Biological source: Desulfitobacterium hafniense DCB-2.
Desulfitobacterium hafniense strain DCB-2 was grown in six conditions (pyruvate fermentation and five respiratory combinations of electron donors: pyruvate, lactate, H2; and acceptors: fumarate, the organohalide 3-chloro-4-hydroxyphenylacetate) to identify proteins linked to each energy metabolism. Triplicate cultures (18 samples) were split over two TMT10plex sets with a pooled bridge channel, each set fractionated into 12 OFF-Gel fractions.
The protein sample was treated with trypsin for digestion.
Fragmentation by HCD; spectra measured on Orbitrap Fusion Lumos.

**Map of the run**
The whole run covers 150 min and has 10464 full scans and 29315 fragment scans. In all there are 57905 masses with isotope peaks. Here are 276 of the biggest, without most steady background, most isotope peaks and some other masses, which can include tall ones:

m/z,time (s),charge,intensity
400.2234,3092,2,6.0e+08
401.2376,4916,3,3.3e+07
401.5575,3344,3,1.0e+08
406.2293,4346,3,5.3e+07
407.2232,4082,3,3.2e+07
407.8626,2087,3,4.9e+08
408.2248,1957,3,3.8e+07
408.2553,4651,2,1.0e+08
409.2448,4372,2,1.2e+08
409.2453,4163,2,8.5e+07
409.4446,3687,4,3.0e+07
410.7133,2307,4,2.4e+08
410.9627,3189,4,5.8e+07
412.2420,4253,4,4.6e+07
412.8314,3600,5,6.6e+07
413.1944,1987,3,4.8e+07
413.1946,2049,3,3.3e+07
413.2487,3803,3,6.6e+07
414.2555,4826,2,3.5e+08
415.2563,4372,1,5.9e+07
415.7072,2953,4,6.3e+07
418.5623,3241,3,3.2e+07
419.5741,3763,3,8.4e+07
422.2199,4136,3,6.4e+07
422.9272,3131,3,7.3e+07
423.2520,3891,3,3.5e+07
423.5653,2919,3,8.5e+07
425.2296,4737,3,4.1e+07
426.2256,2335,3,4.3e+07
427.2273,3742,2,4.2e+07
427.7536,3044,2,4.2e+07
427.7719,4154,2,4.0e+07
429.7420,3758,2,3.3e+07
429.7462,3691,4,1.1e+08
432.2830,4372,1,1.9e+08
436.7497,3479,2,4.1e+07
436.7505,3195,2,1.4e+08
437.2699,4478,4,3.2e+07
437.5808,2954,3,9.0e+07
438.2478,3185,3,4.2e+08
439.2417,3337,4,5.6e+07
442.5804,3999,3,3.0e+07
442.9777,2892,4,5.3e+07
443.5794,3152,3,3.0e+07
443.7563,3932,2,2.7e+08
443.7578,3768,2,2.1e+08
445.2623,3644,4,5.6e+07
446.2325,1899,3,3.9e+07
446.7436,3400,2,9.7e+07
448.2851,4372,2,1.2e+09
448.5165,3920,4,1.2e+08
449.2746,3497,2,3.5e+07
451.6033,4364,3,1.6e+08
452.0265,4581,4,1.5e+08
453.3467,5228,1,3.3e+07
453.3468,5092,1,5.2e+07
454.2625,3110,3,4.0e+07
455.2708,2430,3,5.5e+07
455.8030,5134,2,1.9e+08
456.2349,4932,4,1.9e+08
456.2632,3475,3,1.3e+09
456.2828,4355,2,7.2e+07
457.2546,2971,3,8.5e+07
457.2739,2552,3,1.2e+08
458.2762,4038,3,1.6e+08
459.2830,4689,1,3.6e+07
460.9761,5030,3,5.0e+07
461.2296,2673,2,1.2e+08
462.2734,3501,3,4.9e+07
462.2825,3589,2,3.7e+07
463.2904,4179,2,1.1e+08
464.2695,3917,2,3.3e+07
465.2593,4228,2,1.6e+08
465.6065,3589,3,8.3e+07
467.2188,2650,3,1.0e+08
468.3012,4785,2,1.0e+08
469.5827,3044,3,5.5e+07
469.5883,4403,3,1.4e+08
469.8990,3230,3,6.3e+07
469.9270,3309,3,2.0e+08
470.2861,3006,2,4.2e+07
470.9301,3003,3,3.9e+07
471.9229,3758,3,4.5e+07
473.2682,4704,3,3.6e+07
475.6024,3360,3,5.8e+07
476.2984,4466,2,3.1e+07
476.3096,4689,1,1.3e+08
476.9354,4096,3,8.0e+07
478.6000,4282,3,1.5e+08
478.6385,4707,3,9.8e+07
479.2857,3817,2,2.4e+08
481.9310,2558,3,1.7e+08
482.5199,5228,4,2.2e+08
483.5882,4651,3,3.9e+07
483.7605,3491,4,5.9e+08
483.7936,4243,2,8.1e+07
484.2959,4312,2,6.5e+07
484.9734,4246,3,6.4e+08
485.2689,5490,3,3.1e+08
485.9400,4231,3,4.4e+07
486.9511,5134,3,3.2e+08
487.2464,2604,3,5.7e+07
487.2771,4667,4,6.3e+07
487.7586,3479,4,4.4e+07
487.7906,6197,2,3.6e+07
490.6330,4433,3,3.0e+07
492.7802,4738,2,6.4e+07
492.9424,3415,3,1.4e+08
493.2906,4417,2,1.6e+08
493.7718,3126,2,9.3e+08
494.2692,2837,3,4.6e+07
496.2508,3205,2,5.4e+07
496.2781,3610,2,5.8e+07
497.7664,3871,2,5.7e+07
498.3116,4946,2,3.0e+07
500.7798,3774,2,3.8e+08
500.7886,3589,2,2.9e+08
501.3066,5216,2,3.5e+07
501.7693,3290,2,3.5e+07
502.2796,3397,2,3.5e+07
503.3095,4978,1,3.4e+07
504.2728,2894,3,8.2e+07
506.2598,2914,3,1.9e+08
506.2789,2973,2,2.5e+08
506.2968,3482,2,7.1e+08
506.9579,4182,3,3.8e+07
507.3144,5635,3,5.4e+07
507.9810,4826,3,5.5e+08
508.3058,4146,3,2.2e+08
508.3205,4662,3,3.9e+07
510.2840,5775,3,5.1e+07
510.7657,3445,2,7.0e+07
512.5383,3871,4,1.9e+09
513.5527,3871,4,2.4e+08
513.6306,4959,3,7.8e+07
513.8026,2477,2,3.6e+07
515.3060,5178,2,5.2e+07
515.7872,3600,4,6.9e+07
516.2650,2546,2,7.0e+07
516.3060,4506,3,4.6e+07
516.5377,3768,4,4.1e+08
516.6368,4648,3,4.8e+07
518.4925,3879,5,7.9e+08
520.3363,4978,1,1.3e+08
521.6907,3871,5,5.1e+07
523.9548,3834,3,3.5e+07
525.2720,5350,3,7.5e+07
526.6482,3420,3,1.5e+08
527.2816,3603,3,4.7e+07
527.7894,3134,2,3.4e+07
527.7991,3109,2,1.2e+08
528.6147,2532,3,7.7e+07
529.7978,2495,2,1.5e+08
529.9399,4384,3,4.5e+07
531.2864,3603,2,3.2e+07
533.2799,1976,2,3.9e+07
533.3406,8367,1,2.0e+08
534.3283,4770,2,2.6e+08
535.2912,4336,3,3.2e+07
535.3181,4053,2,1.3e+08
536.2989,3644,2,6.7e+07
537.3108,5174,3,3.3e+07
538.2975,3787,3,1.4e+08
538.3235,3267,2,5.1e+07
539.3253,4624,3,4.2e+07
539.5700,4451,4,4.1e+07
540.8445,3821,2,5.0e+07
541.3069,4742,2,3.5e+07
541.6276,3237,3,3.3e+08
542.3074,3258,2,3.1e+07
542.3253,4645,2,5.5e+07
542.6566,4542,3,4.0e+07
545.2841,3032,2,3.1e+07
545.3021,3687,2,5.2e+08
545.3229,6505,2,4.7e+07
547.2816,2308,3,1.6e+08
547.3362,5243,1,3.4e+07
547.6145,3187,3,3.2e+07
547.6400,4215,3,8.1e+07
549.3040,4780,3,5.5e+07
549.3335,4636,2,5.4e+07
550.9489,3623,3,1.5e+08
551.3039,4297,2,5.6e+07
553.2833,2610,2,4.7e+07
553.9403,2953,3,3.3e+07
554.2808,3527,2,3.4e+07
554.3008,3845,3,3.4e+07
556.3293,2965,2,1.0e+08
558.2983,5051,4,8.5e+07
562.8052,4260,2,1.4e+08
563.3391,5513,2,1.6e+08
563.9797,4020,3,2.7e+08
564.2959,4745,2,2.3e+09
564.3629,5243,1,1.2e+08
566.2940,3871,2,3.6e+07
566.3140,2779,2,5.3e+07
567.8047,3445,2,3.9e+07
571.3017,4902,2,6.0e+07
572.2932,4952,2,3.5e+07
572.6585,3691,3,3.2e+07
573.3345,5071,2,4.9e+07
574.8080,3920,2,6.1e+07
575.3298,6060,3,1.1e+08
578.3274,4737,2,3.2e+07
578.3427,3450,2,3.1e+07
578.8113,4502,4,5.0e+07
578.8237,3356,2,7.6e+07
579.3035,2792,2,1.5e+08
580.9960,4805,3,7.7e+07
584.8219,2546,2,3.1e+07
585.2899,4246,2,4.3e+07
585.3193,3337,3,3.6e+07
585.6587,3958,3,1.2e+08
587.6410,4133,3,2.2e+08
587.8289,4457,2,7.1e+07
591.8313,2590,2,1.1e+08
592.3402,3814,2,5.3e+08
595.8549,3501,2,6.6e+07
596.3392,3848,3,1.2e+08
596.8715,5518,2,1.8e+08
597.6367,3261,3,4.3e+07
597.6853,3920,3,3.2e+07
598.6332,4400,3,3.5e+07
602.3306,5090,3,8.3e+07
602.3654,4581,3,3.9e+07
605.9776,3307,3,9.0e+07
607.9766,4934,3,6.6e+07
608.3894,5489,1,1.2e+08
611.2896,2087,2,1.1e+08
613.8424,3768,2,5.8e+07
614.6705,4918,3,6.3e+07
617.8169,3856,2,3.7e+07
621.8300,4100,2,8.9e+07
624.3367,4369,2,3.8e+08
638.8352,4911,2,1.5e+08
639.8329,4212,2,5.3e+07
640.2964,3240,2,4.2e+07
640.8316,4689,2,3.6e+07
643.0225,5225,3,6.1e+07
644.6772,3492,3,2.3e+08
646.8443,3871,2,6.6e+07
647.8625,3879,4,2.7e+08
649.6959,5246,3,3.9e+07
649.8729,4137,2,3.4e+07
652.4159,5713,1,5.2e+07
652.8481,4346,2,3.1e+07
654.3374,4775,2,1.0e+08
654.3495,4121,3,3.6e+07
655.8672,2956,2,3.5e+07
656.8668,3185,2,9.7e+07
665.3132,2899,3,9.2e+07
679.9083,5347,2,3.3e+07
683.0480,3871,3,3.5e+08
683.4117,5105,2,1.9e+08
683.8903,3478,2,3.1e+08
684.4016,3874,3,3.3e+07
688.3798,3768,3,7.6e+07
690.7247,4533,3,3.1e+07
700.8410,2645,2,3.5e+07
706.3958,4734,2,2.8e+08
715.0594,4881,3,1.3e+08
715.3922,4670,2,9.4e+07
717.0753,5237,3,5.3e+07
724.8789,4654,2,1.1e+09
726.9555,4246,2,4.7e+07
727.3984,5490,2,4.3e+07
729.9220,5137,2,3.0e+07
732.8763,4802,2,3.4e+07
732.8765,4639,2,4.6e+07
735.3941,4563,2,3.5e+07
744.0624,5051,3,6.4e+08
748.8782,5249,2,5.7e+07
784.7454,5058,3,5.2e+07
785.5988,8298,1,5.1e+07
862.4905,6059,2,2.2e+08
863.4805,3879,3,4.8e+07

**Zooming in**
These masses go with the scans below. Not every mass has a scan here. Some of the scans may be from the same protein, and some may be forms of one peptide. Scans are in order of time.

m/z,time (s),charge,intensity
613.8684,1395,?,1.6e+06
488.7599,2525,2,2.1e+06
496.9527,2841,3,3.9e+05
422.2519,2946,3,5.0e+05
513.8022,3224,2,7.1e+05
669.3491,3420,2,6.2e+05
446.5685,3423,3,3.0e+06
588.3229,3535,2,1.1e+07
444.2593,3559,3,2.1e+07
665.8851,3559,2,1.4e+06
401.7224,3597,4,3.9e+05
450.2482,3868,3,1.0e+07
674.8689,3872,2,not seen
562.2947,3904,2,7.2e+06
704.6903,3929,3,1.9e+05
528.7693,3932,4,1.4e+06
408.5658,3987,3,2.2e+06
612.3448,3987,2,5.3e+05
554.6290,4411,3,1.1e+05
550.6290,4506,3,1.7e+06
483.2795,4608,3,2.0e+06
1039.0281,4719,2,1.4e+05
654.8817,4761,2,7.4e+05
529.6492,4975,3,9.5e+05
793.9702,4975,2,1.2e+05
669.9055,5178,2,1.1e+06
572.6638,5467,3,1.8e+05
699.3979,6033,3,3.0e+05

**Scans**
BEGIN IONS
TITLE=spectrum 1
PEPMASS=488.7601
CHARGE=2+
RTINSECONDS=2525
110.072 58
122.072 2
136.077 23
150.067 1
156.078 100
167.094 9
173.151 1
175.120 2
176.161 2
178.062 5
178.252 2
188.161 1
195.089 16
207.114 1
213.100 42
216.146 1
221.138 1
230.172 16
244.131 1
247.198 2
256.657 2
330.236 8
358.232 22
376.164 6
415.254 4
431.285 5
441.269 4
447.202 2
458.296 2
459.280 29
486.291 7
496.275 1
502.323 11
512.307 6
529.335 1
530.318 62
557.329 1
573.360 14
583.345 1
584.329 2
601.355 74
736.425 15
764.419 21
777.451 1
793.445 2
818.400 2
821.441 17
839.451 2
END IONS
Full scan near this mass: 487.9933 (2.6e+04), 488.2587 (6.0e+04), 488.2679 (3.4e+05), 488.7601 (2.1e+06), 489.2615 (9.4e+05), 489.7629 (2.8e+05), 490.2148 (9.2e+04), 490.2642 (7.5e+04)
Possible peptides: {"(+229.16)-QTAAYGH": 0.99}
What each peak is: 110.072 imm. H, 136.077 imm. Y, 156.078 y1, 195.089 y2-H2O, 213.100 y2, 230.172 tag ion, 244.131 int(TAA), 330.236 a1, 358.232 b1, 376.164 y3, 431.285 a2, 441.269 b2-H2O, 447.202 y4, 459.280 b2, 502.323 a3, 512.307 b3-H2O, 530.318 b3, 573.360 a4, 583.345 b4-H2O, 584.329 b4-NH3, 601.355 b4, 736.425 a5, 764.419 b5, 793.445 a6, 821.441 b6

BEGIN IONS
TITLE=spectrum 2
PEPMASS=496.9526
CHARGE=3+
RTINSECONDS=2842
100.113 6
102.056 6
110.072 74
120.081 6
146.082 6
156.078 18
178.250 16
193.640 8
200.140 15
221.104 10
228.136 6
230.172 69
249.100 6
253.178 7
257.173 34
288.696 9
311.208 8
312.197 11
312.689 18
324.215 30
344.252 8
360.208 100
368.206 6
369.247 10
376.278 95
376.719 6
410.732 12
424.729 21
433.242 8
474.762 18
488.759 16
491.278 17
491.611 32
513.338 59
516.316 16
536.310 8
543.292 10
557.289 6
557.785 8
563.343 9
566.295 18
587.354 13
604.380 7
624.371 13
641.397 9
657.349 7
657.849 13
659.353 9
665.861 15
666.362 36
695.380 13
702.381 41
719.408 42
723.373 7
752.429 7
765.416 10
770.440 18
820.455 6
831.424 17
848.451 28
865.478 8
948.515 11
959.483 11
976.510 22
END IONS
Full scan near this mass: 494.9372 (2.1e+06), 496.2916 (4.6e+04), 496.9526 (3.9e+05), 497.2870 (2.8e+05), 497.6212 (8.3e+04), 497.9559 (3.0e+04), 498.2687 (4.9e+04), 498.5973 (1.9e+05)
Possible peptides: {"(+229.16)-RFADEQHK(+229.16)": 0.99}
What each peak is: 102.056 imm. E, 110.072 imm. H, 120.081 imm. F, 193.640 b1²⁺, 230.172 tag ion, 257.173 y2²⁺, 312.689 y3-NH3²⁺, 360.208 b4²⁺, 376.278 y1, 376.719 y4-H2O²⁺, 424.729 b5²⁺, 488.759 b6²⁺, 491.278 parent-NH3³⁺, 513.338 y2, 516.316 b2-NH3, 557.289 b7²⁺, 587.354 b3-NH3, 604.380 b3, 624.371 y3-NH3, 641.397 y3, 702.381 b4-NH3, 719.408 b4, 752.429 y4-H2O, 770.440 y4, 820.455 a5, 831.424 b5-NH3, 848.451 b5, 948.515 a6, 959.483 b6-NH3, 976.510 b6

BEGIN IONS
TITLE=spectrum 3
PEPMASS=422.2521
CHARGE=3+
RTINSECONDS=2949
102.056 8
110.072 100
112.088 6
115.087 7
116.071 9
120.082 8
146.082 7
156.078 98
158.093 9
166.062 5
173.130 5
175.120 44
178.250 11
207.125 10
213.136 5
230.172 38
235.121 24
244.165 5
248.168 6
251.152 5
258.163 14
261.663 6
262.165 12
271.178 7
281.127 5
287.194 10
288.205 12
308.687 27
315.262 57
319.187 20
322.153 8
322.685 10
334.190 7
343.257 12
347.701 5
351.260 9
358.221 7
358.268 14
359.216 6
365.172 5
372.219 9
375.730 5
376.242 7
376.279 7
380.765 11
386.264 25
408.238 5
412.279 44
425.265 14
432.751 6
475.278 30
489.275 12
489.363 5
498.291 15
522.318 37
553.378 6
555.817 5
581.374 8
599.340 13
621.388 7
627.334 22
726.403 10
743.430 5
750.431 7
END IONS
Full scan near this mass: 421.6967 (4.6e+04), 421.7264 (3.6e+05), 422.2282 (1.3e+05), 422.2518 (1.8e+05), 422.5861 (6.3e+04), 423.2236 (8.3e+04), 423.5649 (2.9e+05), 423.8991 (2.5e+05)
Possible peptides: {"(+229.16)-EREVPHLR": 0.99}
What each peak is: 102.056 imm. E, 110.072 imm. H, 112.088 imm. R-NH3, 158.093 y1-NH3, 175.120 y1, 213.136 y3²⁺, 230.172 tag ion, 258.163 b2²⁺, 261.663 y4²⁺, 271.178 y2-NH3, 288.205 y2, 322.685 b3²⁺, 334.190 int(VPH), 359.216 b1, 372.219 b4²⁺, 408.238 y3-NH3, 425.265 y3, 489.275 b6²⁺, 498.291 b2-NH3, 522.318 y4, 621.388 y5, 627.334 b3-NH3, 726.403 b4-NH3, 743.430 b4, 750.431 y6

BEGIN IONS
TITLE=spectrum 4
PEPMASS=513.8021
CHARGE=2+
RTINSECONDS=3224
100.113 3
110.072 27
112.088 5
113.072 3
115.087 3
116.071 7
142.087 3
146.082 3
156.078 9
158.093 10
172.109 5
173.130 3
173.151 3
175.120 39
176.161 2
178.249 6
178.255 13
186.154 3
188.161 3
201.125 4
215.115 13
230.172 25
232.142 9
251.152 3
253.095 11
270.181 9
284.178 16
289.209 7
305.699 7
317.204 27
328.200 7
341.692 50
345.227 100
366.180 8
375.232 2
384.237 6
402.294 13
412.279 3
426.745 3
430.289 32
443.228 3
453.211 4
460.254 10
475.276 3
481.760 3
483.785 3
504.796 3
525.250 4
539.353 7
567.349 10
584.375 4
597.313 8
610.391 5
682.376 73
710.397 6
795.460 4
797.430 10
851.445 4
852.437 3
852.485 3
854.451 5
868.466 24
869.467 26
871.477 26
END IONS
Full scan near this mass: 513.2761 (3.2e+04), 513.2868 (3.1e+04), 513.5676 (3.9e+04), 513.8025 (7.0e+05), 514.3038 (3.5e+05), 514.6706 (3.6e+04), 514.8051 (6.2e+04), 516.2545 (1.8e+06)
Possible peptides: {"(+229.16)-SLHDIGR": 0.99}
What each peak is: 110.072 imm. H, 112.088 imm. R-NH3, 158.093 y1-NH3, 175.120 y1, 215.115 y2-NH3, 230.172 tag ion, 232.142 y2, 251.152 int(LH), 253.095 int(HD), 289.209 a1, 317.204 b1, 328.200 y3-NH3, 341.692 b4²⁺, 345.227 y3, 366.180 int(LHD), 402.294 a2, 412.279 b2-H2O, 426.745 b6²⁺, 430.289 b2, 443.228 y4-NH3, 460.254 y4, 504.796 parent-H2O²⁺, 539.353 a3, 567.349 b3, 597.313 y5, 682.376 b4, 710.397 y6, 795.460 b5, 852.485 b6

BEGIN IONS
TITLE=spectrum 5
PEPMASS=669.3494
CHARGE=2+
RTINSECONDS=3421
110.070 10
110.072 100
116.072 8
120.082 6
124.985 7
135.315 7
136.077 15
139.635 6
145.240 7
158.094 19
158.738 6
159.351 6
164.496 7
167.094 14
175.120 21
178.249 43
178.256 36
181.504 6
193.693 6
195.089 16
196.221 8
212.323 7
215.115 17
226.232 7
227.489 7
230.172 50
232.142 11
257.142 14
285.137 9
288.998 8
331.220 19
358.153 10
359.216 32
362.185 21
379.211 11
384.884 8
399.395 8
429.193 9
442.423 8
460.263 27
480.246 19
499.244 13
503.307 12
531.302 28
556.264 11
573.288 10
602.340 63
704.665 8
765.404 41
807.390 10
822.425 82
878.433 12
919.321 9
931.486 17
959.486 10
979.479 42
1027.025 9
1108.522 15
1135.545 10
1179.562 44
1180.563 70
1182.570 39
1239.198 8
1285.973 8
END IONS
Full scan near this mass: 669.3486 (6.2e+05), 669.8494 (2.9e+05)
Possible peptides: {"(+229.16)-Q(+0.98)TAAYGHFGR": 0.99}
What each peak is: 110.072 imm. H, 120.082 imm. F, 136.077 imm. Y, 158.094 y1-NH3, 167.094 int(GH-CO), 175.120 y1, 195.089 int(GH), 215.115 y2-NH3, 230.172 tag ion, 232.142 y2, 257.142 int(HF-CO), 285.137 int(HF), 331.220 a1, 358.153 int(YGH), 359.216 b1, 362.185 y3-NH3, 379.211 y3, 429.193 int(AYGH), 460.263 b2, 480.246 b7²⁺, 499.244 y4-NH3, 503.307 a3, 531.302 b3, 556.264 y5-NH3, 573.288 y5, 602.340 b4, 765.404 b5, 807.390 y7, 822.425 b6, 878.433 y8, 931.486 a7, 959.486 b7, 979.479 y9

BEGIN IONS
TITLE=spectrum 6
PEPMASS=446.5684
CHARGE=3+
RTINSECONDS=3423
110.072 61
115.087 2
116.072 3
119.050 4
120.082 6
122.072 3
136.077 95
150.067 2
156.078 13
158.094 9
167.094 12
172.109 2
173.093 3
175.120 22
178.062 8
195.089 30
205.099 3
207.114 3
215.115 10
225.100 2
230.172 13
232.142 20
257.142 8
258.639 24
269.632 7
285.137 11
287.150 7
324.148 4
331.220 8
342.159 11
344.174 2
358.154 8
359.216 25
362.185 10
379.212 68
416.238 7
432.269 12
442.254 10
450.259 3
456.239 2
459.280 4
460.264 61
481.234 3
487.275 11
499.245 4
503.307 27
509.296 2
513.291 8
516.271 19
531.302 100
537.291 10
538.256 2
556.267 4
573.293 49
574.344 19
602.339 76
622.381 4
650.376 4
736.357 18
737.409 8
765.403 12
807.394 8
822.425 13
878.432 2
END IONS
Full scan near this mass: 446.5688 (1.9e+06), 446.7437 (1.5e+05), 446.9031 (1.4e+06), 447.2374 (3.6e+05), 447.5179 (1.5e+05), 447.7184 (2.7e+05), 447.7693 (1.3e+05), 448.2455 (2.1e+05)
Same neutral mass as scan 5, in a different charge state and at about the same time. The peaks in common include that scan's b5, b6, y1, y2, y3, y5, y7 and y8.
Possible peptides: {"(+229.16)-Q(+0.98)TAAYGHFGR": 0.99}
What each peak is: 110.072 imm. H, 120.082 imm. F, 136.077 imm. Y, 158.094 y1-NH3, 167.094 int(GH-CO), 173.093 int(TA), 175.120 y1, 195.089 int(GH), 205.099 int(FG), 215.115 y2-NH3, 230.172 tag ion, 232.142 y2, 257.142 int(HF-CO), 258.639 y4²⁺, 285.137 int(HF), 287.150 y5²⁺, 331.220 a1, 342.159 int(GHF), 358.154 int(YGH), 359.216 b1, 362.185 y3-NH3, 379.212 y3, 432.269 a2, 442.254 b2-H2O, 460.264 b2, 481.234 y9-H2O²⁺, 499.245 y4-NH3, 503.307 a3, 513.291 b3-H2O, 516.271 y4, 531.302 b3, 556.267 y5-NH3, 573.293 y5, 574.344 a4, 602.339 b4, 736.357 y6, 737.409 a5, 765.403 b5, 807.394 y7, 822.425 b6, 878.432 y8

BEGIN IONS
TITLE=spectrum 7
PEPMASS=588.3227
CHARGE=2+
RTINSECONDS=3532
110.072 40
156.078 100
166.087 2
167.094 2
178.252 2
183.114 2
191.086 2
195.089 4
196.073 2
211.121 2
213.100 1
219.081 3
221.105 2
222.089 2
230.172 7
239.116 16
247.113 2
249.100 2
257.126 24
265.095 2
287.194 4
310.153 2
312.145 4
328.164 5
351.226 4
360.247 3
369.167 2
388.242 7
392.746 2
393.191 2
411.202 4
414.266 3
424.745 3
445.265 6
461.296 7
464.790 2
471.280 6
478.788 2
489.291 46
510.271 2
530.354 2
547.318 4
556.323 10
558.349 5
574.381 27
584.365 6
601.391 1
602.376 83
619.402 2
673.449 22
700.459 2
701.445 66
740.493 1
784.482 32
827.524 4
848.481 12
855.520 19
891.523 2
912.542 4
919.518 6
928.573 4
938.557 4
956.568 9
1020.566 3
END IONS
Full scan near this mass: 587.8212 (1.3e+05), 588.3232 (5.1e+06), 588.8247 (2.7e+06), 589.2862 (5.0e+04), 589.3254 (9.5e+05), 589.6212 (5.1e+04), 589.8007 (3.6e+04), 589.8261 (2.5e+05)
Possible peptides: {"(+229.16)-GTTIVM(+15.99)ATH": 0.99}
What each peak is: 110.072 imm. H, 156.078 y1, 191.086 int(M(+15.99)A-CO), 219.081 int(M(+15.99)A), 230.172 tag ion, 239.116 y2-H2O, 247.113 int(VM(+15.99)), 257.126 y2, 287.194 b1, 310.153 y3-H2O, 328.164 y3, 360.247 a2, 388.242 b2, 411.202 y4-CH4SO, 461.296 a3, 471.280 b3-H2O, 489.291 b3, 510.271 y5-CH4SO, 556.323 parent-CH4SO²⁺, 574.381 a4, 584.365 b4-H2O, 602.376 b4, 673.449 a5, 701.445 b5, 784.482 b6-CH4SO, 848.481 b6, 855.520 b7-CH4SO, 891.523 a7, 919.518 b7, 956.568 b8-CH4SO, 1020.566 b8

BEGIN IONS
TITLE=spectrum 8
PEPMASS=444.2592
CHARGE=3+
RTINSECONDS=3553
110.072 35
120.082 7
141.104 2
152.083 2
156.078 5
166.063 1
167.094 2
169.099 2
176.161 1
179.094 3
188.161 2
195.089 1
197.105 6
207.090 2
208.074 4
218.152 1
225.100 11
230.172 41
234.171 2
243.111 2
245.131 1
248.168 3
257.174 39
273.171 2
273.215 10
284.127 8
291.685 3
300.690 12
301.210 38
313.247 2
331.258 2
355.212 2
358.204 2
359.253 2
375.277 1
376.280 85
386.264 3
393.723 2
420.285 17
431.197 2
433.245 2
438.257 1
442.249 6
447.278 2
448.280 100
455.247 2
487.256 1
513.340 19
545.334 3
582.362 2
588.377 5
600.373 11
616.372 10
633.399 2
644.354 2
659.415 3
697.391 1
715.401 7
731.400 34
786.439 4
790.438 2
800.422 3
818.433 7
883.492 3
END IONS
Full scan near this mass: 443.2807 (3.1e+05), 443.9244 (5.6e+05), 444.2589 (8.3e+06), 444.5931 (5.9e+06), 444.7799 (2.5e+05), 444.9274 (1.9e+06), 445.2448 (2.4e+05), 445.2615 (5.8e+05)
Possible peptides: {"(+229.16)-AFPADSHK(+229.16)": 0.99}
What each peak is: 110.072 imm. H, 120.082 imm. F, 141.104 int(PA-CO), 169.099 int(PA), 197.105 int(SH-CO), 207.090 int(SH-H2O), 225.100 int(SH), 230.172 tag ion, 245.131 int(FP), 257.174 y2²⁺, 273.215 a1, 284.127 int(PAD), 291.685 y3-H2O²⁺, 300.690 y3²⁺, 301.210 b1, 358.204 y4²⁺, 359.253 y1-NH3, 376.280 y1, 393.723 y5²⁺, 420.285 a2, 431.197 int(FPAD), 433.245 y6-H2O²⁺, 438.257 parent-H2O³⁺, 442.249 y6²⁺, 448.280 b2, 513.340 y2, 545.334 b3, 582.362 y3-H2O, 588.377 a4, 600.373 y3, 616.372 b4, 697.391 y4-H2O, 715.401 y4, 731.400 b5, 786.439 y5, 790.438 a6, 800.422 b6-H2O, 818.433 b6, 883.492 y6

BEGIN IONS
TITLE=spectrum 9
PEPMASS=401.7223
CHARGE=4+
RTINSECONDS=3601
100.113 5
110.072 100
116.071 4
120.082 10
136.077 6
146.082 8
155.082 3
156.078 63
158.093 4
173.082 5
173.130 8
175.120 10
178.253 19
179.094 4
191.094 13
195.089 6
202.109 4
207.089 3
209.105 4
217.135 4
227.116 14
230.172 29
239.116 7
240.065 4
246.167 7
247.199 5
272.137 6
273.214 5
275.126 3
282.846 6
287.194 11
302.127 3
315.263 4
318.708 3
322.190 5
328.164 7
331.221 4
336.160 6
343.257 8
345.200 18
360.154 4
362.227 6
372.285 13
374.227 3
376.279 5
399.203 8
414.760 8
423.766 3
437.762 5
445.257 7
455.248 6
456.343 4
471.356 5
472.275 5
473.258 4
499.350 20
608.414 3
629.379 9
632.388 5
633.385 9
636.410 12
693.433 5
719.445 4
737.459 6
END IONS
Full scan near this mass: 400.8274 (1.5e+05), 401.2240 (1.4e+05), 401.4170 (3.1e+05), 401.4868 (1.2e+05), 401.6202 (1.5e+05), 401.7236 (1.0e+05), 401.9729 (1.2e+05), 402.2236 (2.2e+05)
Possible peptides: {"(+229.16)-GIVHTHSPFATAH": 0.99}
What each peak is: 110.072 imm. H, 120.082 imm. F, 156.078 y1, 209.105 y2-H2O, 227.116 y2, 230.172 tag ion, 239.116 int(HT), 287.194 b1, 318.708 b4²⁺, 328.164 y3, 372.285 a2, 399.203 y4, 437.762 b6²⁺, 471.356 a3, 472.275 b7-H2O²⁺, 499.350 b3, 608.414 a4, 636.410 b4, 719.445 b5-H2O, 737.459 b5

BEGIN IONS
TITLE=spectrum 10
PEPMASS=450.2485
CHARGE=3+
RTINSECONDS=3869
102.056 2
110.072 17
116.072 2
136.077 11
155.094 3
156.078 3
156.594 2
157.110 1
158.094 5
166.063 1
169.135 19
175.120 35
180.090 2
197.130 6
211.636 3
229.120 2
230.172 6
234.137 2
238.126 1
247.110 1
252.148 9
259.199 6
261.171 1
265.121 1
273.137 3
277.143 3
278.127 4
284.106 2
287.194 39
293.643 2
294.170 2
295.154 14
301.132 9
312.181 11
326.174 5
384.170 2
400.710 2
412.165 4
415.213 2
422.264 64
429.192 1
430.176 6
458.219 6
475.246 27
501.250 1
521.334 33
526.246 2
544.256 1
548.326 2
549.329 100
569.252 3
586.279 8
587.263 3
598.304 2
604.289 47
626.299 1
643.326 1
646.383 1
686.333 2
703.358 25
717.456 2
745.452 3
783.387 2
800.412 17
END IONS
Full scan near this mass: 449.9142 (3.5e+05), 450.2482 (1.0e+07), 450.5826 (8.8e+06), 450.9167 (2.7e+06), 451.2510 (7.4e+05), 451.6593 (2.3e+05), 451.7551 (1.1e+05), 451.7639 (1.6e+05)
Possible peptides: {"(+229.16)-GYVPVEYHR": 0.99}
What each peak is: 102.056 imm. E, 110.072 imm. H, 136.077 imm. Y, 156.594 y2²⁺, 157.110 y1-H2O, 158.094 y1-NH3, 169.135 int(VP-CO), 175.120 y1, 197.130 int(VP), 229.120 int(VE), 230.172 tag ion, 238.126 y3²⁺, 259.199 a1, 273.137 int(YH-CO), 287.194 b1, 293.643 y4-H2O²⁺, 294.170 y2-H2O, 295.154 y2-NH3, 301.132 int(YH), 312.181 y2, 326.174 int(PVE), 400.710 y6²⁺, 412.165 int(EYH-H2O), 422.264 a2, 430.176 int(EYH), 458.219 y3-NH3, 475.246 y3, 521.334 a3, 549.329 b3, 586.279 y4-H2O, 587.263 y4-NH3, 604.289 y4, 626.299 int(PVEYH), 646.383 b4, 686.333 y5-NH3, 703.358 y5, 717.456 a5, 745.452 b5, 783.387 y6-NH3, 800.412 y6

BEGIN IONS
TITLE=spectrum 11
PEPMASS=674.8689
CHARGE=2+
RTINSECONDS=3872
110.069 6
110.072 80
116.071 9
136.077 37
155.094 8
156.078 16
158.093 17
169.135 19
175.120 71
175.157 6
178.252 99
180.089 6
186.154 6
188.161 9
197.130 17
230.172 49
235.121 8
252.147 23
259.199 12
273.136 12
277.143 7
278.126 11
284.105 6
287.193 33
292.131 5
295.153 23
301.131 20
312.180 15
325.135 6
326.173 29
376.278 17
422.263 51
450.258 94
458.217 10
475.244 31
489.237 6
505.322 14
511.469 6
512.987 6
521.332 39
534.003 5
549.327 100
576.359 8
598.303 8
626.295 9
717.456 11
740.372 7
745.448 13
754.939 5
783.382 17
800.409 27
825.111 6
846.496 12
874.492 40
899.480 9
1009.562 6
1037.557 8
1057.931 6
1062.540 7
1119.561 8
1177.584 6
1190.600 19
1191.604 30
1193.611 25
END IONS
The same neutral mass as scan 10, in a different charge state and at about the same time. Shared peaks include scan 10's b1, b3, b5, y1, y2, y3 and y6.
Possible peptides: {"(+229.16)-GYVPVEYHR": 0.99}
What each peak is: 110.072 imm. H, 136.077 imm. Y, 158.093 y1-NH3, 169.135 int(VP-CO), 175.120 y1, 197.130 int(VP), 230.172 tag ion, 259.199 a1, 273.136 int(YH-CO), 287.193 b1, 295.153 y2-NH3, 301.131 int(YH), 312.180 y2, 326.173 int(PVE), 422.263 a2, 450.258 b2, 458.217 y3-NH3, 475.244 y3, 489.237 int(PVEY), 521.332 a3, 549.327 b3, 626.295 int(PVEYH), 717.456 a5, 745.448 b5, 783.382 y6-NH3, 800.409 y6, 846.496 a6, 874.492 b6, 899.480 y7, 1009.562 a7, 1037.557 b7, 1062.540 y8

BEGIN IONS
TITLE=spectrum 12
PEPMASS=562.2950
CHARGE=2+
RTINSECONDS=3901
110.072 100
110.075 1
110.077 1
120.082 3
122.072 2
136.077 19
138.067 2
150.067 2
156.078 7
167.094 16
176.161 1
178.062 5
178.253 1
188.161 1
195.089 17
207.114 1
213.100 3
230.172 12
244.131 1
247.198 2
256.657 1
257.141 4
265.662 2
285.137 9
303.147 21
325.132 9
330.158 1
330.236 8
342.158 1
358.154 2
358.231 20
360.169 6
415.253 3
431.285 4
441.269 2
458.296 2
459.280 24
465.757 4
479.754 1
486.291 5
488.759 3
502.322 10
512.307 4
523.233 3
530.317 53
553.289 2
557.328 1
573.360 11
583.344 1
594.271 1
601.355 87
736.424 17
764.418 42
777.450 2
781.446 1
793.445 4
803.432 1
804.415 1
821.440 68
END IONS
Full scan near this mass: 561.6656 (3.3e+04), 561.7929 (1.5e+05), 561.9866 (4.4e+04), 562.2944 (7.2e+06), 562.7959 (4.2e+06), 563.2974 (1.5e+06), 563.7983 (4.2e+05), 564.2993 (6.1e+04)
Against scan 1, this peptide measures about 147.07 Da heavier. Shared peaks include scan 1's b1, b2, b3, b4, b5 and b6. Shifted by that mass: scan 1's y1 to 303.147 (y2 here), y2 to 360.169 (y3 here), y3 to 523.233 (y4 here), y4 to 594.271 (y5 here).
Possible peptides: {"(+229.16)-QTAAYGHF": 0.99}
What each peak is: 110.072 imm. H, 120.082 imm. F, 136.077 imm. Y, 167.094 int(GH-CO), 195.089 int(GH), 230.172 tag ion, 244.131 int(TAA), 285.137 y2-H2O, 303.147 y2, 330.236 a1, 342.158 y3-H2O, 358.154 int(YGH), 358.231 b1, 360.169 y3, 431.285 a2, 441.269 b2-H2O, 459.280 b2, 479.754 b7²⁺, 502.322 a3, 512.307 b3-H2O, 523.233 y4, 530.317 b3, 553.289 parent-H2O²⁺, 573.360 a4, 583.344 b4-H2O, 594.271 y5, 601.355 b4, 736.424 a5, 764.418 b5, 793.445 a6, 803.432 b6-H2O, 804.415 b6-NH3, 821.440 b6

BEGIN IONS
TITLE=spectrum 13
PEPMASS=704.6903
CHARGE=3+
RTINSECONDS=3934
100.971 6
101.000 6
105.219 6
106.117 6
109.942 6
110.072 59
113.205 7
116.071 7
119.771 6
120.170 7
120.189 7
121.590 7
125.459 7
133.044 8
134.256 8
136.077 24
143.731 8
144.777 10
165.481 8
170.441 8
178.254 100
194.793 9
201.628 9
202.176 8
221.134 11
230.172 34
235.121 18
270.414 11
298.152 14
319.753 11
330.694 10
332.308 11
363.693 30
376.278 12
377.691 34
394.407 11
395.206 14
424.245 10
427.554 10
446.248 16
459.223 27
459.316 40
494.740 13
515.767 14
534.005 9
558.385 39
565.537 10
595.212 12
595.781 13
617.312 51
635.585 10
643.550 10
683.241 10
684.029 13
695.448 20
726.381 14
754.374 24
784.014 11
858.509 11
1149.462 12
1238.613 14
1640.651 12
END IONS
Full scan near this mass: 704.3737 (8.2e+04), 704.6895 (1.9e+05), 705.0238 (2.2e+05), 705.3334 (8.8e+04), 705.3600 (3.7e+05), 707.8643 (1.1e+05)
Possible peptides: {"(+229.16)-TDNGHYLC(+57.02)YHVM(+15.99)K(+229.16)": 0.99}
What each peak is: 110.072 imm. H, 133.044 imm. C(cam), 136.077 imm. Y, 230.172 tag ion, 376.278 y1, 377.691 b5²⁺, 446.248 b2, 459.223 b6²⁺, 459.316 y2-CH4SO, 515.767 b7²⁺, 558.385 y3-CH4SO, 595.781 b8²⁺, 617.312 b4, 695.448 y4-CH4SO, 726.381 a5, 754.374 b5, 858.509 y5-CH4SO

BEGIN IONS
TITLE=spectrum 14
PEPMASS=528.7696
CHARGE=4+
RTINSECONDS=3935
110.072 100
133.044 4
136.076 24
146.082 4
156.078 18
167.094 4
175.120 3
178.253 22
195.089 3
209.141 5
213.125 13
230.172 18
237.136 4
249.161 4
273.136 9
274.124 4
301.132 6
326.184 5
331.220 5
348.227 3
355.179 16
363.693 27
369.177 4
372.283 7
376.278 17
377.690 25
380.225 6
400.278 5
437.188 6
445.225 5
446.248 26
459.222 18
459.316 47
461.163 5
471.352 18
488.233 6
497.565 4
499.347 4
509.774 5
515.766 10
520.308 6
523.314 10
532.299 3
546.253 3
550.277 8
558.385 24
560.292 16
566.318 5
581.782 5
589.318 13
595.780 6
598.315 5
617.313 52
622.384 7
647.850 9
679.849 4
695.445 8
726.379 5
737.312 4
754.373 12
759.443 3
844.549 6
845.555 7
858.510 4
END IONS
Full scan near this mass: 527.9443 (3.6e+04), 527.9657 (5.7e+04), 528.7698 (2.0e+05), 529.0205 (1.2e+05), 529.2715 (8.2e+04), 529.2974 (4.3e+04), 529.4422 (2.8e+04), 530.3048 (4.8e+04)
The same neutral mass as scan 13, at another charge and at about the same time. Recurring here: that scan's b2, b4, b5, b5²⁺, b6²⁺, b7²⁺, b8²⁺ and y1.
Possible peptides: {"(+229.16)-TDNGHYLC(+57.02)YHVM(+15.99)K(+229.16)": 0.99}
What each peak is: 110.072 imm. H, 133.044 imm. C(cam), 136.076 imm. Y, 167.094 int(GH-CO), 195.089 int(GH), 209.141 int(HV-CO), 230.172 tag ion, 237.136 int(HV), 273.136 int(HY-CO), 274.124 int(LC(+57.02)), 301.132 int(HY), 331.220 b1, 348.227 y4-CH4SO²⁺, 369.177 b5-NH3²⁺, 376.278 y1, 377.690 b5²⁺, 380.225 y4²⁺, 437.188 int(YLC(+57.02)), 446.248 b2, 459.222 b6²⁺, 459.316 y2-CH4SO, 461.163 int(C(+57.02)YH), 497.565 b10³⁺, 515.766 b7²⁺, 523.314 y2, 532.299 a3, 558.385 y3-CH4SO, 560.292 b3, 566.318 y7-CH4SO²⁺, 589.318 a4, 595.780 b8²⁺, 598.315 y7²⁺, 617.313 b4, 622.384 y3, 647.850 y8-CH4SO²⁺, 679.849 y8²⁺, 695.445 y4-CH4SO, 726.379 a5, 754.373 b5, 759.443 y4, 858.510 y5-CH4SO

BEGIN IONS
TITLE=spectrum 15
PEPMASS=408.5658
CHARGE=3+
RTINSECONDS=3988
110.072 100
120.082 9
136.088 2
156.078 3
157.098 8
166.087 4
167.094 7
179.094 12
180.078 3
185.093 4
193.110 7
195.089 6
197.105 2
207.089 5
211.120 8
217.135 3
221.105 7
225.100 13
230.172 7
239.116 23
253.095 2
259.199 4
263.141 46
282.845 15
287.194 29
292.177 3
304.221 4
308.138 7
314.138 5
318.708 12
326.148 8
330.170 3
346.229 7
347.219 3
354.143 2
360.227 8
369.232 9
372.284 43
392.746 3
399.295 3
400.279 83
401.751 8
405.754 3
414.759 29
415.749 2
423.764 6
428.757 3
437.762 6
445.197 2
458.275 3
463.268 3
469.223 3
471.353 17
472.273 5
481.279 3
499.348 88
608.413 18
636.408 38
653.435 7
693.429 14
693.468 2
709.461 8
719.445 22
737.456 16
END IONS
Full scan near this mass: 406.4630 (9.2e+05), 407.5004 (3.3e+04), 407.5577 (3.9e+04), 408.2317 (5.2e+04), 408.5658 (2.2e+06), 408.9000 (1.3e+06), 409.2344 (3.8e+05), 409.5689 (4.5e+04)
Against scan 9, this peptide measures about 380.18 Da lighter. Shared peaks include scan 9's b1, b3, b4, b4²⁺, b5 and b6²⁺.
Possible peptides: {"(+229.16)-GIVHTHSPF": 0.99}
What each peak is: 110.072 imm. H, 120.082 imm. F, 157.098 int(SP-CO), 166.087 y1, 185.093 int(SP), 197.105 int(HS-CO), 207.089 int(HS-H2O), 211.120 int(HT-CO), 221.105 int(HT-H2O), 225.100 int(HS), 230.172 tag ion, 239.116 int(HT), 259.199 a1, 263.141 y2, 287.194 b1, 308.138 int(THS-H2O), 318.708 b4²⁺, 326.148 int(THS), 360.227 b5-H2O²⁺, 369.232 b5²⁺, 372.284 a2, 400.279 b2, 428.757 b6-H2O²⁺, 437.762 b6²⁺, 469.223 y4-H2O, 471.353 a3, 472.273 b7-H2O²⁺, 481.279 b7²⁺, 499.348 b3, 608.413 a4, 636.408 b4, 709.461 a5, 719.445 b5-H2O, 737.456 b5

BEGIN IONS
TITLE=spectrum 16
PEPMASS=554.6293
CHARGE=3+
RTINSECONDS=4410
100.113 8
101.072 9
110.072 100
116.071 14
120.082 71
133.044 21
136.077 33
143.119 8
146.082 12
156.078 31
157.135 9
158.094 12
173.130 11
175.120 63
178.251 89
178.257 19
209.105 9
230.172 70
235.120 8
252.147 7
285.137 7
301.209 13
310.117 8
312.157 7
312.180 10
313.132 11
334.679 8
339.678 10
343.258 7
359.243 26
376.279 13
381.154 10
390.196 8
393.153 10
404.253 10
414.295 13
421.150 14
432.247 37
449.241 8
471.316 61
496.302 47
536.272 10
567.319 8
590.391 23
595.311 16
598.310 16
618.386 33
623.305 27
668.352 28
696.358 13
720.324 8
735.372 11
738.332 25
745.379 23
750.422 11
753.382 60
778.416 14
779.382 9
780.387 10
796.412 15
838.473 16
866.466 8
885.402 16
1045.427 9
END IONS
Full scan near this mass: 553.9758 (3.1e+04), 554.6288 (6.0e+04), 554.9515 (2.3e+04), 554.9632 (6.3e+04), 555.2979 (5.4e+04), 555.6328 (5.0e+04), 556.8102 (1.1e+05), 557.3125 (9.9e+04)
Possible peptides: {"(+229.16)-W(+15.99)YTGLQGDHALR": 0.90}
What each peak is: 101.072 imm. Q, 110.072 imm. H, 136.077 imm. Y, 158.094 y1-NH3, 175.120 y1, 230.172 tag ion, 310.117 int(GDH), 334.679 y6²⁺, 359.243 y3, 381.154 int(GDHA), 390.196 y7-NH3²⁺, 404.253 a1, 432.247 b1, 496.302 y4, 567.319 a2, 595.311 b2, 668.352 y6, 696.358 b3, 735.372 b4-H2O, 753.382 b4, 779.382 y7-NH3, 796.412 y7, 838.473 a5, 866.466 b5

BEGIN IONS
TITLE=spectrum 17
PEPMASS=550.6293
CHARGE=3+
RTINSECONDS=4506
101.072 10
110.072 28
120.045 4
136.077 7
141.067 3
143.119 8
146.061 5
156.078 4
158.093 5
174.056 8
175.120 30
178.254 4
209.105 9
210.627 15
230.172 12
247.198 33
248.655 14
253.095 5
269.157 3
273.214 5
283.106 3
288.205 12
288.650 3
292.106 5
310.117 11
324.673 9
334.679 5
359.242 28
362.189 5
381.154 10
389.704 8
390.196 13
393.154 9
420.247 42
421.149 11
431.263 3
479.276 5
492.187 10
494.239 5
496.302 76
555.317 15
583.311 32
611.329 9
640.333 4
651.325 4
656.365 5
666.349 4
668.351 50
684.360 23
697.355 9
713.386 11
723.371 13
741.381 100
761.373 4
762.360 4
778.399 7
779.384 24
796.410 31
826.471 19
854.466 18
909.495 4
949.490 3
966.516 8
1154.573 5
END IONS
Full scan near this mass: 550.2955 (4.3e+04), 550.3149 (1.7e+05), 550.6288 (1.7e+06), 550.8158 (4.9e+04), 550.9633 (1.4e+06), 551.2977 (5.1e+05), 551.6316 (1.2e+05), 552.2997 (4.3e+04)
Compared with scan 16, the neutral mass is about 12.00 Da lighter. Shared peaks include that scan's y1, y3, y4, y6, y6²⁺ and y7. Shifted by that mass: that scan's b1 to 420.247, b2 to 583.311, b3 to 684.360, b4 to 741.381, b5 to 854.466.
Possible peptides: {"(+229.16)-W(+3.99)YTGLQGDHALR": 0.90}
What each peak is: 101.072 imm. Q, 110.072 imm. H, 136.077 imm. Y, 158.093 y1-NH3, 175.120 y1, 209.105 int(HA), 230.172 tag ion, 248.655 y4²⁺, 253.095 int(DH), 288.205 y2, 310.117 int(GDH), 334.679 y6²⁺, 359.242 y3, 381.154 int(GDHA), 389.704 y7-H2O²⁺, 390.196 y7-NH3²⁺, 420.247 b1, 479.276 y4-NH3, 496.302 y4, 555.317 a2, 583.311 b2, 611.329 y5, 651.325 y6-NH3, 656.365 a3, 666.349 b3-H2O, 668.351 y6, 684.360 b3, 713.386 a4, 723.371 b4-H2O, 741.381 b4, 778.399 y7-H2O, 779.384 y7-NH3, 796.410 y7, 826.471 a5, 854.466 b5, 909.495 y8, 949.490 y9-NH3, 966.516 y9, 1154.573 b8

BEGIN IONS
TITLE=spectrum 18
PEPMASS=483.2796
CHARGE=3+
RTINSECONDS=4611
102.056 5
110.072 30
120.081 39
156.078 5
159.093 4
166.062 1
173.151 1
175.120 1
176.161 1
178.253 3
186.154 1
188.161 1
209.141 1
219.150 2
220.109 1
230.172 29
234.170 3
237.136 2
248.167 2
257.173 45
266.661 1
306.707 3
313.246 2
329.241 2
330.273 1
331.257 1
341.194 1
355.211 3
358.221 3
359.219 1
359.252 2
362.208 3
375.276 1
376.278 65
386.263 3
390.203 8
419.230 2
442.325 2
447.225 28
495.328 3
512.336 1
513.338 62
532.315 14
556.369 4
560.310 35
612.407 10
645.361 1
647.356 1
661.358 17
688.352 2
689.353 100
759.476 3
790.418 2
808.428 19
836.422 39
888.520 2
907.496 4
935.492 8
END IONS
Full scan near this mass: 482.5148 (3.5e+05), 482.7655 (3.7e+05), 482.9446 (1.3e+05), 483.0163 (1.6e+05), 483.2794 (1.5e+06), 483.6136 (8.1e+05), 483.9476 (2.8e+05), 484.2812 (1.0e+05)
Possible peptides: {"(+229.16)-C(+57.02)GLEFVHK(+229.16)": 0.99}
What each peak is: 102.056 imm. E, 110.072 imm. H, 120.081 imm. F, 209.141 int(VH-CO), 230.172 tag ion, 237.136 int(VH), 257.173 y2²⁺, 306.707 y3²⁺, 359.252 y1-NH3, 362.208 a1, 376.278 y1, 390.203 b1, 419.230 a2, 447.225 b2, 495.328 y2-H2O, 513.338 y2, 532.315 a3, 560.310 b3, 612.407 y3, 661.358 a4, 689.353 b4, 759.476 y4, 808.428 a5, 836.422 b5, 888.520 y5, 907.496 a6, 935.492 b6

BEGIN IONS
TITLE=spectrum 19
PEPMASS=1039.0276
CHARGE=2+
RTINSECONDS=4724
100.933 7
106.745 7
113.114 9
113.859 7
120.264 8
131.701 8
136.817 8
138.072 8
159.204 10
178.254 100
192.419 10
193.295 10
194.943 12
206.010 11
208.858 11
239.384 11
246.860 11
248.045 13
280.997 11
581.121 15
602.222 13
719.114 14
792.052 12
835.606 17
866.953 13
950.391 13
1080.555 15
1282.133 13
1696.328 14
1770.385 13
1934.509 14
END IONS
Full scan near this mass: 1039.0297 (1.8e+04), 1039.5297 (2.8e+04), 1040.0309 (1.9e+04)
Possible peptides: not identified

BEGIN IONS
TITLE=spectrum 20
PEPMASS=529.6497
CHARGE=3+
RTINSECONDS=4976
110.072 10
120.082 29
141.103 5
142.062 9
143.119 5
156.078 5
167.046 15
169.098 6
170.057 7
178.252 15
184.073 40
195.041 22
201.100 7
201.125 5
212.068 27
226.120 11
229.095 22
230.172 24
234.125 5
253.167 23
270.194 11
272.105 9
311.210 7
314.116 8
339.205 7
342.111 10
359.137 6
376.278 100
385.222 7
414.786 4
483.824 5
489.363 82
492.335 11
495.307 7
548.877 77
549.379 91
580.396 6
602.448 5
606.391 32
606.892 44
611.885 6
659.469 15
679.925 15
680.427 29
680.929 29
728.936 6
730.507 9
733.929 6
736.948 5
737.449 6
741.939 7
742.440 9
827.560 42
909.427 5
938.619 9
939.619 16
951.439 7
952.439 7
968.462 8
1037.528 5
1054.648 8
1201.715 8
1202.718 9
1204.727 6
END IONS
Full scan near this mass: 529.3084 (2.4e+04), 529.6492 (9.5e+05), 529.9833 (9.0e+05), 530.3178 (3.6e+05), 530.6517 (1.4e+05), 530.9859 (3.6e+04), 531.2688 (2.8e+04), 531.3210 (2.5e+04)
Possible peptides: {"NNFDLRPAGIIK(+229.16)": 0.99}
What each peak is: 120.082 imm. F, 141.103 int(PA-CO), 169.098 int(PA), 201.100 a2, 212.068 b2-NH3, 226.120 int(PAG), 229.095 b2, 230.172 tag ion, 270.194 int(LR), 339.205 int(PAGI), 359.137 b3-NH3, 376.278 y1, 385.222 int(DLR), 483.824 y7-NH3²⁺, 489.363 y2, 492.335 y7²⁺, 548.877 y8²⁺, 549.379 y8²⁺ isotope, 602.448 y3, 606.391 y9²⁺, 606.892 y9²⁺ isotope, 659.469 y4, 679.925 y10²⁺, 730.507 y5, 736.948 y11²⁺, 737.449 y11²⁺ isotope, 827.560 y6, 968.462 b9-NH3

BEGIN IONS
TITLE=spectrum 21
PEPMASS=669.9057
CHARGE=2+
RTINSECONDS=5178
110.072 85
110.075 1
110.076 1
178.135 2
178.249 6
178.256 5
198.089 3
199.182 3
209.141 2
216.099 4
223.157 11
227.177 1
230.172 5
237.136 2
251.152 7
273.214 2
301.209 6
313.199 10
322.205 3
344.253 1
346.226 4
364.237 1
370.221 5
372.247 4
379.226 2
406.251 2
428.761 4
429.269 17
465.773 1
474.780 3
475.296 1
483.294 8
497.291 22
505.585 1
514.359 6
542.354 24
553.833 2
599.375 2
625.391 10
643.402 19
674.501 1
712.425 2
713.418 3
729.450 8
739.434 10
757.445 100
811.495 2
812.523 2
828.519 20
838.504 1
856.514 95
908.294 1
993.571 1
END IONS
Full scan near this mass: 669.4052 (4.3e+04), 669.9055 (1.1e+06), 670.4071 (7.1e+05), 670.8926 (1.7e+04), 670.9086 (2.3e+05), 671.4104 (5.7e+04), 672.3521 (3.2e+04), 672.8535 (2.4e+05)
Possible peptides: {"(+229.16)-AAGITNVHIIT": 0.99}
What each peak is: 110.072 imm. H, 198.089 int(TN-H2O), 199.182 int(II-CO), 209.141 int(VH-CO), 216.099 int(TN), 223.157 int(HI-CO), 227.177 int(II), 230.172 tag ion, 237.136 int(VH), 251.152 int(HI), 273.214 a1, 301.209 b1, 344.253 a2, 364.237 int(HII), 372.247 b2, 429.269 b3, 483.294 y4, 497.291 b8²⁺, 514.359 a4, 542.354 b4, 553.833 b9²⁺, 625.391 b5-H2O, 643.402 b5, 729.450 a6, 739.434 b6-H2O, 757.445 b6, 828.519 a7, 838.504 b7-H2O, 856.514 b7, 993.571 b8

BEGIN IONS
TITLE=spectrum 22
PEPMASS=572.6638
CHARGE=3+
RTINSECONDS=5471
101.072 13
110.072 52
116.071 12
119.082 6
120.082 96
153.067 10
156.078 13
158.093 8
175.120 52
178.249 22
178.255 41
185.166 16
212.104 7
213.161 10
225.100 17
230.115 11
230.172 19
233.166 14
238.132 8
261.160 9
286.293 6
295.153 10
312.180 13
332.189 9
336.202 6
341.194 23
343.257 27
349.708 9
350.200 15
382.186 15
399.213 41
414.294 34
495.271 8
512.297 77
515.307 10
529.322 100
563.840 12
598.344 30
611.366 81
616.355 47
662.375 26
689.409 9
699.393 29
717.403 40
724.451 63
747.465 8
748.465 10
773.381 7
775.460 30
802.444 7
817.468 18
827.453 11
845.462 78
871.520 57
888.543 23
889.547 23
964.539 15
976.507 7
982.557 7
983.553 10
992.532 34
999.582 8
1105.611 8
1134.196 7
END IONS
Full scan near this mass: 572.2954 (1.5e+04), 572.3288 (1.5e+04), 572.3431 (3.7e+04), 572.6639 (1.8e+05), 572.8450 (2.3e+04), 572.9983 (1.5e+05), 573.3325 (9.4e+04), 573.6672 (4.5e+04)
Possible peptides: {"(+229.16)-LAN(+0.98)STQFLVISHR": 0.99}
What each peak is: 101.072 imm. Q, 110.072 imm. H, 120.082 imm. F, 158.093 y1-NH3, 175.120 y1, 185.166 int(LV-CO), 212.104 int(TQ-H2O), 213.161 int(LV), 225.100 int(SH), 230.115 int(TQ), 230.172 tag ion, 233.166 int(FL-CO), 261.160 int(FL), 295.153 y2-NH3, 312.180 y2, 343.257 b1, 382.186 y3-NH3, 399.213 y3, 414.294 b2, 495.271 y4-NH3, 512.297 y4, 529.322 b3, 598.344 b4-H2O, 611.366 y5, 616.355 b4, 689.409 a5, 699.393 b5-H2O, 717.403 b5, 724.451 y6, 817.468 a6, 827.453 b6-H2O, 845.462 b6, 871.520 y7, 964.539 a7, 982.557 y8-NH3, 992.532 b7, 999.582 y8, 1105.611 b8

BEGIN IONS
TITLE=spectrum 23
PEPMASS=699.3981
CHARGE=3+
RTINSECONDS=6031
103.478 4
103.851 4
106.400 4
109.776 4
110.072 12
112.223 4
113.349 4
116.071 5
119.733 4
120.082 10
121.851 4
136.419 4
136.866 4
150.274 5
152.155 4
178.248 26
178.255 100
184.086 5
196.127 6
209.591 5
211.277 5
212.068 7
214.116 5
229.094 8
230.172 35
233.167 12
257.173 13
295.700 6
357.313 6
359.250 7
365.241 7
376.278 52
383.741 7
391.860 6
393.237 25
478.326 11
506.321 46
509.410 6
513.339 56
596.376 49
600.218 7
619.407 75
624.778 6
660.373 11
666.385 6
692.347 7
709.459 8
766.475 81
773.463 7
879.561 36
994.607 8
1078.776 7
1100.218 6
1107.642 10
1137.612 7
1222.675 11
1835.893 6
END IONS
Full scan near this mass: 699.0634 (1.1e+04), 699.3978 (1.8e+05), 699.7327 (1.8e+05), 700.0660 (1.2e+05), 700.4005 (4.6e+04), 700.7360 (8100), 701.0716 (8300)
Possible peptides: {"(+229.16)-YILFLNNDTIM(+15.99)HK(+229.16)": 0.99}
What each peak is: 110.072 imm. H, 120.082 imm. F, 229.094 int(NN), 230.172 tag ion, 257.173 y2²⁺, 359.250 y1-NH3, 365.241 a1, 376.278 y1, 393.237 b1, 478.326 a2, 506.321 b2, 513.339 y2, 596.376 y3-CH4SO, 619.407 b3, 660.373 y3, 709.459 y4-CH4SO, 766.475 b4, 773.463 y4, 879.561 b5, 1107.642 b7, 1222.675 b8

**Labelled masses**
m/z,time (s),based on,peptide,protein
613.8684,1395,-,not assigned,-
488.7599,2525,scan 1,(+229.16)-QTAAYGH,metK
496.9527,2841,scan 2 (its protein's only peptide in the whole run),(+229.16)-RFADEQHK(+229.16),UPF0122 protein Dhaf_3762 (B8FRL8) (rests on one peptide)
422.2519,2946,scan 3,(+229.16)-EREVPHLR,ftsE
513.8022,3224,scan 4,(+229.16)-SLHDIGR,Metal dependent phosphohydrolase (B8FU78)
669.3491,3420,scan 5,(+229.16)-Q(+0.98)TAAYGHFGR,metK
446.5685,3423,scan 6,(+229.16)-Q(+0.98)TAAYGHFGR,metK
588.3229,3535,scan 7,(+229.16)-GTTIVM(+15.99)ATH,ftsE
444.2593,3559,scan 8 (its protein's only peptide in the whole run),(+229.16)-AFPADSHK(+229.16),"Molybdenum ABC transporter, periplasmic molybdate-binding protein (B8FWR3) (rests on one peptide)"
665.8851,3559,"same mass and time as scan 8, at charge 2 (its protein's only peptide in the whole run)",(+229.16)-AFPADSHK(+229.16),"Molybdenum ABC transporter, periplasmic molybdate-binding protein (B8FWR3) (rests on one peptide)"
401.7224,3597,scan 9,(+229.16)-GIVHTHSPFATAH,Class II aldolase/adducin family protein (B8FRM0)
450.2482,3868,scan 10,(+229.16)-GYVPVEYHR,GCN5-related N-acetyltransferase (B8FS49)
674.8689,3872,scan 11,(+229.16)-GYVPVEYHR,GCN5-related N-acetyltransferase (B8FS49)
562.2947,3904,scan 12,(+229.16)-QTAAYGHF,metK
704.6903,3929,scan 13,(+229.16)-TDNGHYLC(+57.02)YHVM(+15.99)K(+229.16),GCN5-related N-acetyltransferase (B8FS49)
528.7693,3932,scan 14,(+229.16)-TDNGHYLC(+57.02)YHVM(+15.99)K(+229.16),GCN5-related N-acetyltransferase (B8FS49)
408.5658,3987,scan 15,(+229.16)-GIVHTHSPF,Class II aldolase/adducin family protein (B8FRM0)
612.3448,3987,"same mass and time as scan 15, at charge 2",(+229.16)-GIVHTHSPF,Class II aldolase/adducin family protein (B8FRM0)
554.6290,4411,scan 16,(+229.16)-W(+15.99)YTGLQGDHALR,Metal dependent phosphohydrolase (B8FU78)
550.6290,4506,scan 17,(+229.16)-W(+3.99)YTGLQGDHALR,Metal dependent phosphohydrolase (B8FU78)
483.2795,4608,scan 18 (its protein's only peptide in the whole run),(+229.16)-C(+57.02)GLEFVHK(+229.16),Cytoplasmic chaperone TorD family protein (B8FZB2) (rests on one peptide)
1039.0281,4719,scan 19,not assigned,-
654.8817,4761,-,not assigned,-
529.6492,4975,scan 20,NNFDLRPAGIIK(+229.16),metK
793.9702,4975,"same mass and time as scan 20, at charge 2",NNFDLRPAGIIK(+229.16),metK
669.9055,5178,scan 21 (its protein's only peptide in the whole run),(+229.16)-AAGITNVHIIT,4-phytase (B8G1Z7) (rests on one peptide)
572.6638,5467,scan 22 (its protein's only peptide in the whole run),(+229.16)-LAN(+0.98)STQFLVISHR,smc (rests on one peptide)
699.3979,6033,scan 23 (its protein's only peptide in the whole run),(+229.16)-YILFLNNDTIM(+15.99)HK(+229.16),Glycosyl transferase family 2 (B8FWH8) (rests on one peptide)

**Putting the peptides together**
- Scans 1, 5, 6, 12 and 20: 4 peptides of S-adenosylmethionine synthase (metK, B8FSB9). These scans cover residues 343-354 and 365-374 of its 396 residues.
- Scans 3 and 7: 2 peptides of Cell division ATP-binding protein FtsE (ftsE, B8FYY5). These scans cover residues 71-78 and 187-195 of its 228 residues.
- Scans 4, 16 and 17: 2 peptides of Metal dependent phosphohydrolase (Dhaf_2464, B8FU78). These scans cover residues 63-81 of its 159 residues.
- Scans 9 and 15: 2 peptides of Class II aldolase/adducin family protein (Dhaf_3764, B8FRM0). These scans cover residues 88-100 of its 212 residues.
- Scans 10, 11, 13 and 14: 2 peptides of GCN5-related N-acetyltransferase (Dhaf_2153, B8FS49). These scans cover residues 131-139 and 142-154 of its 166 residues.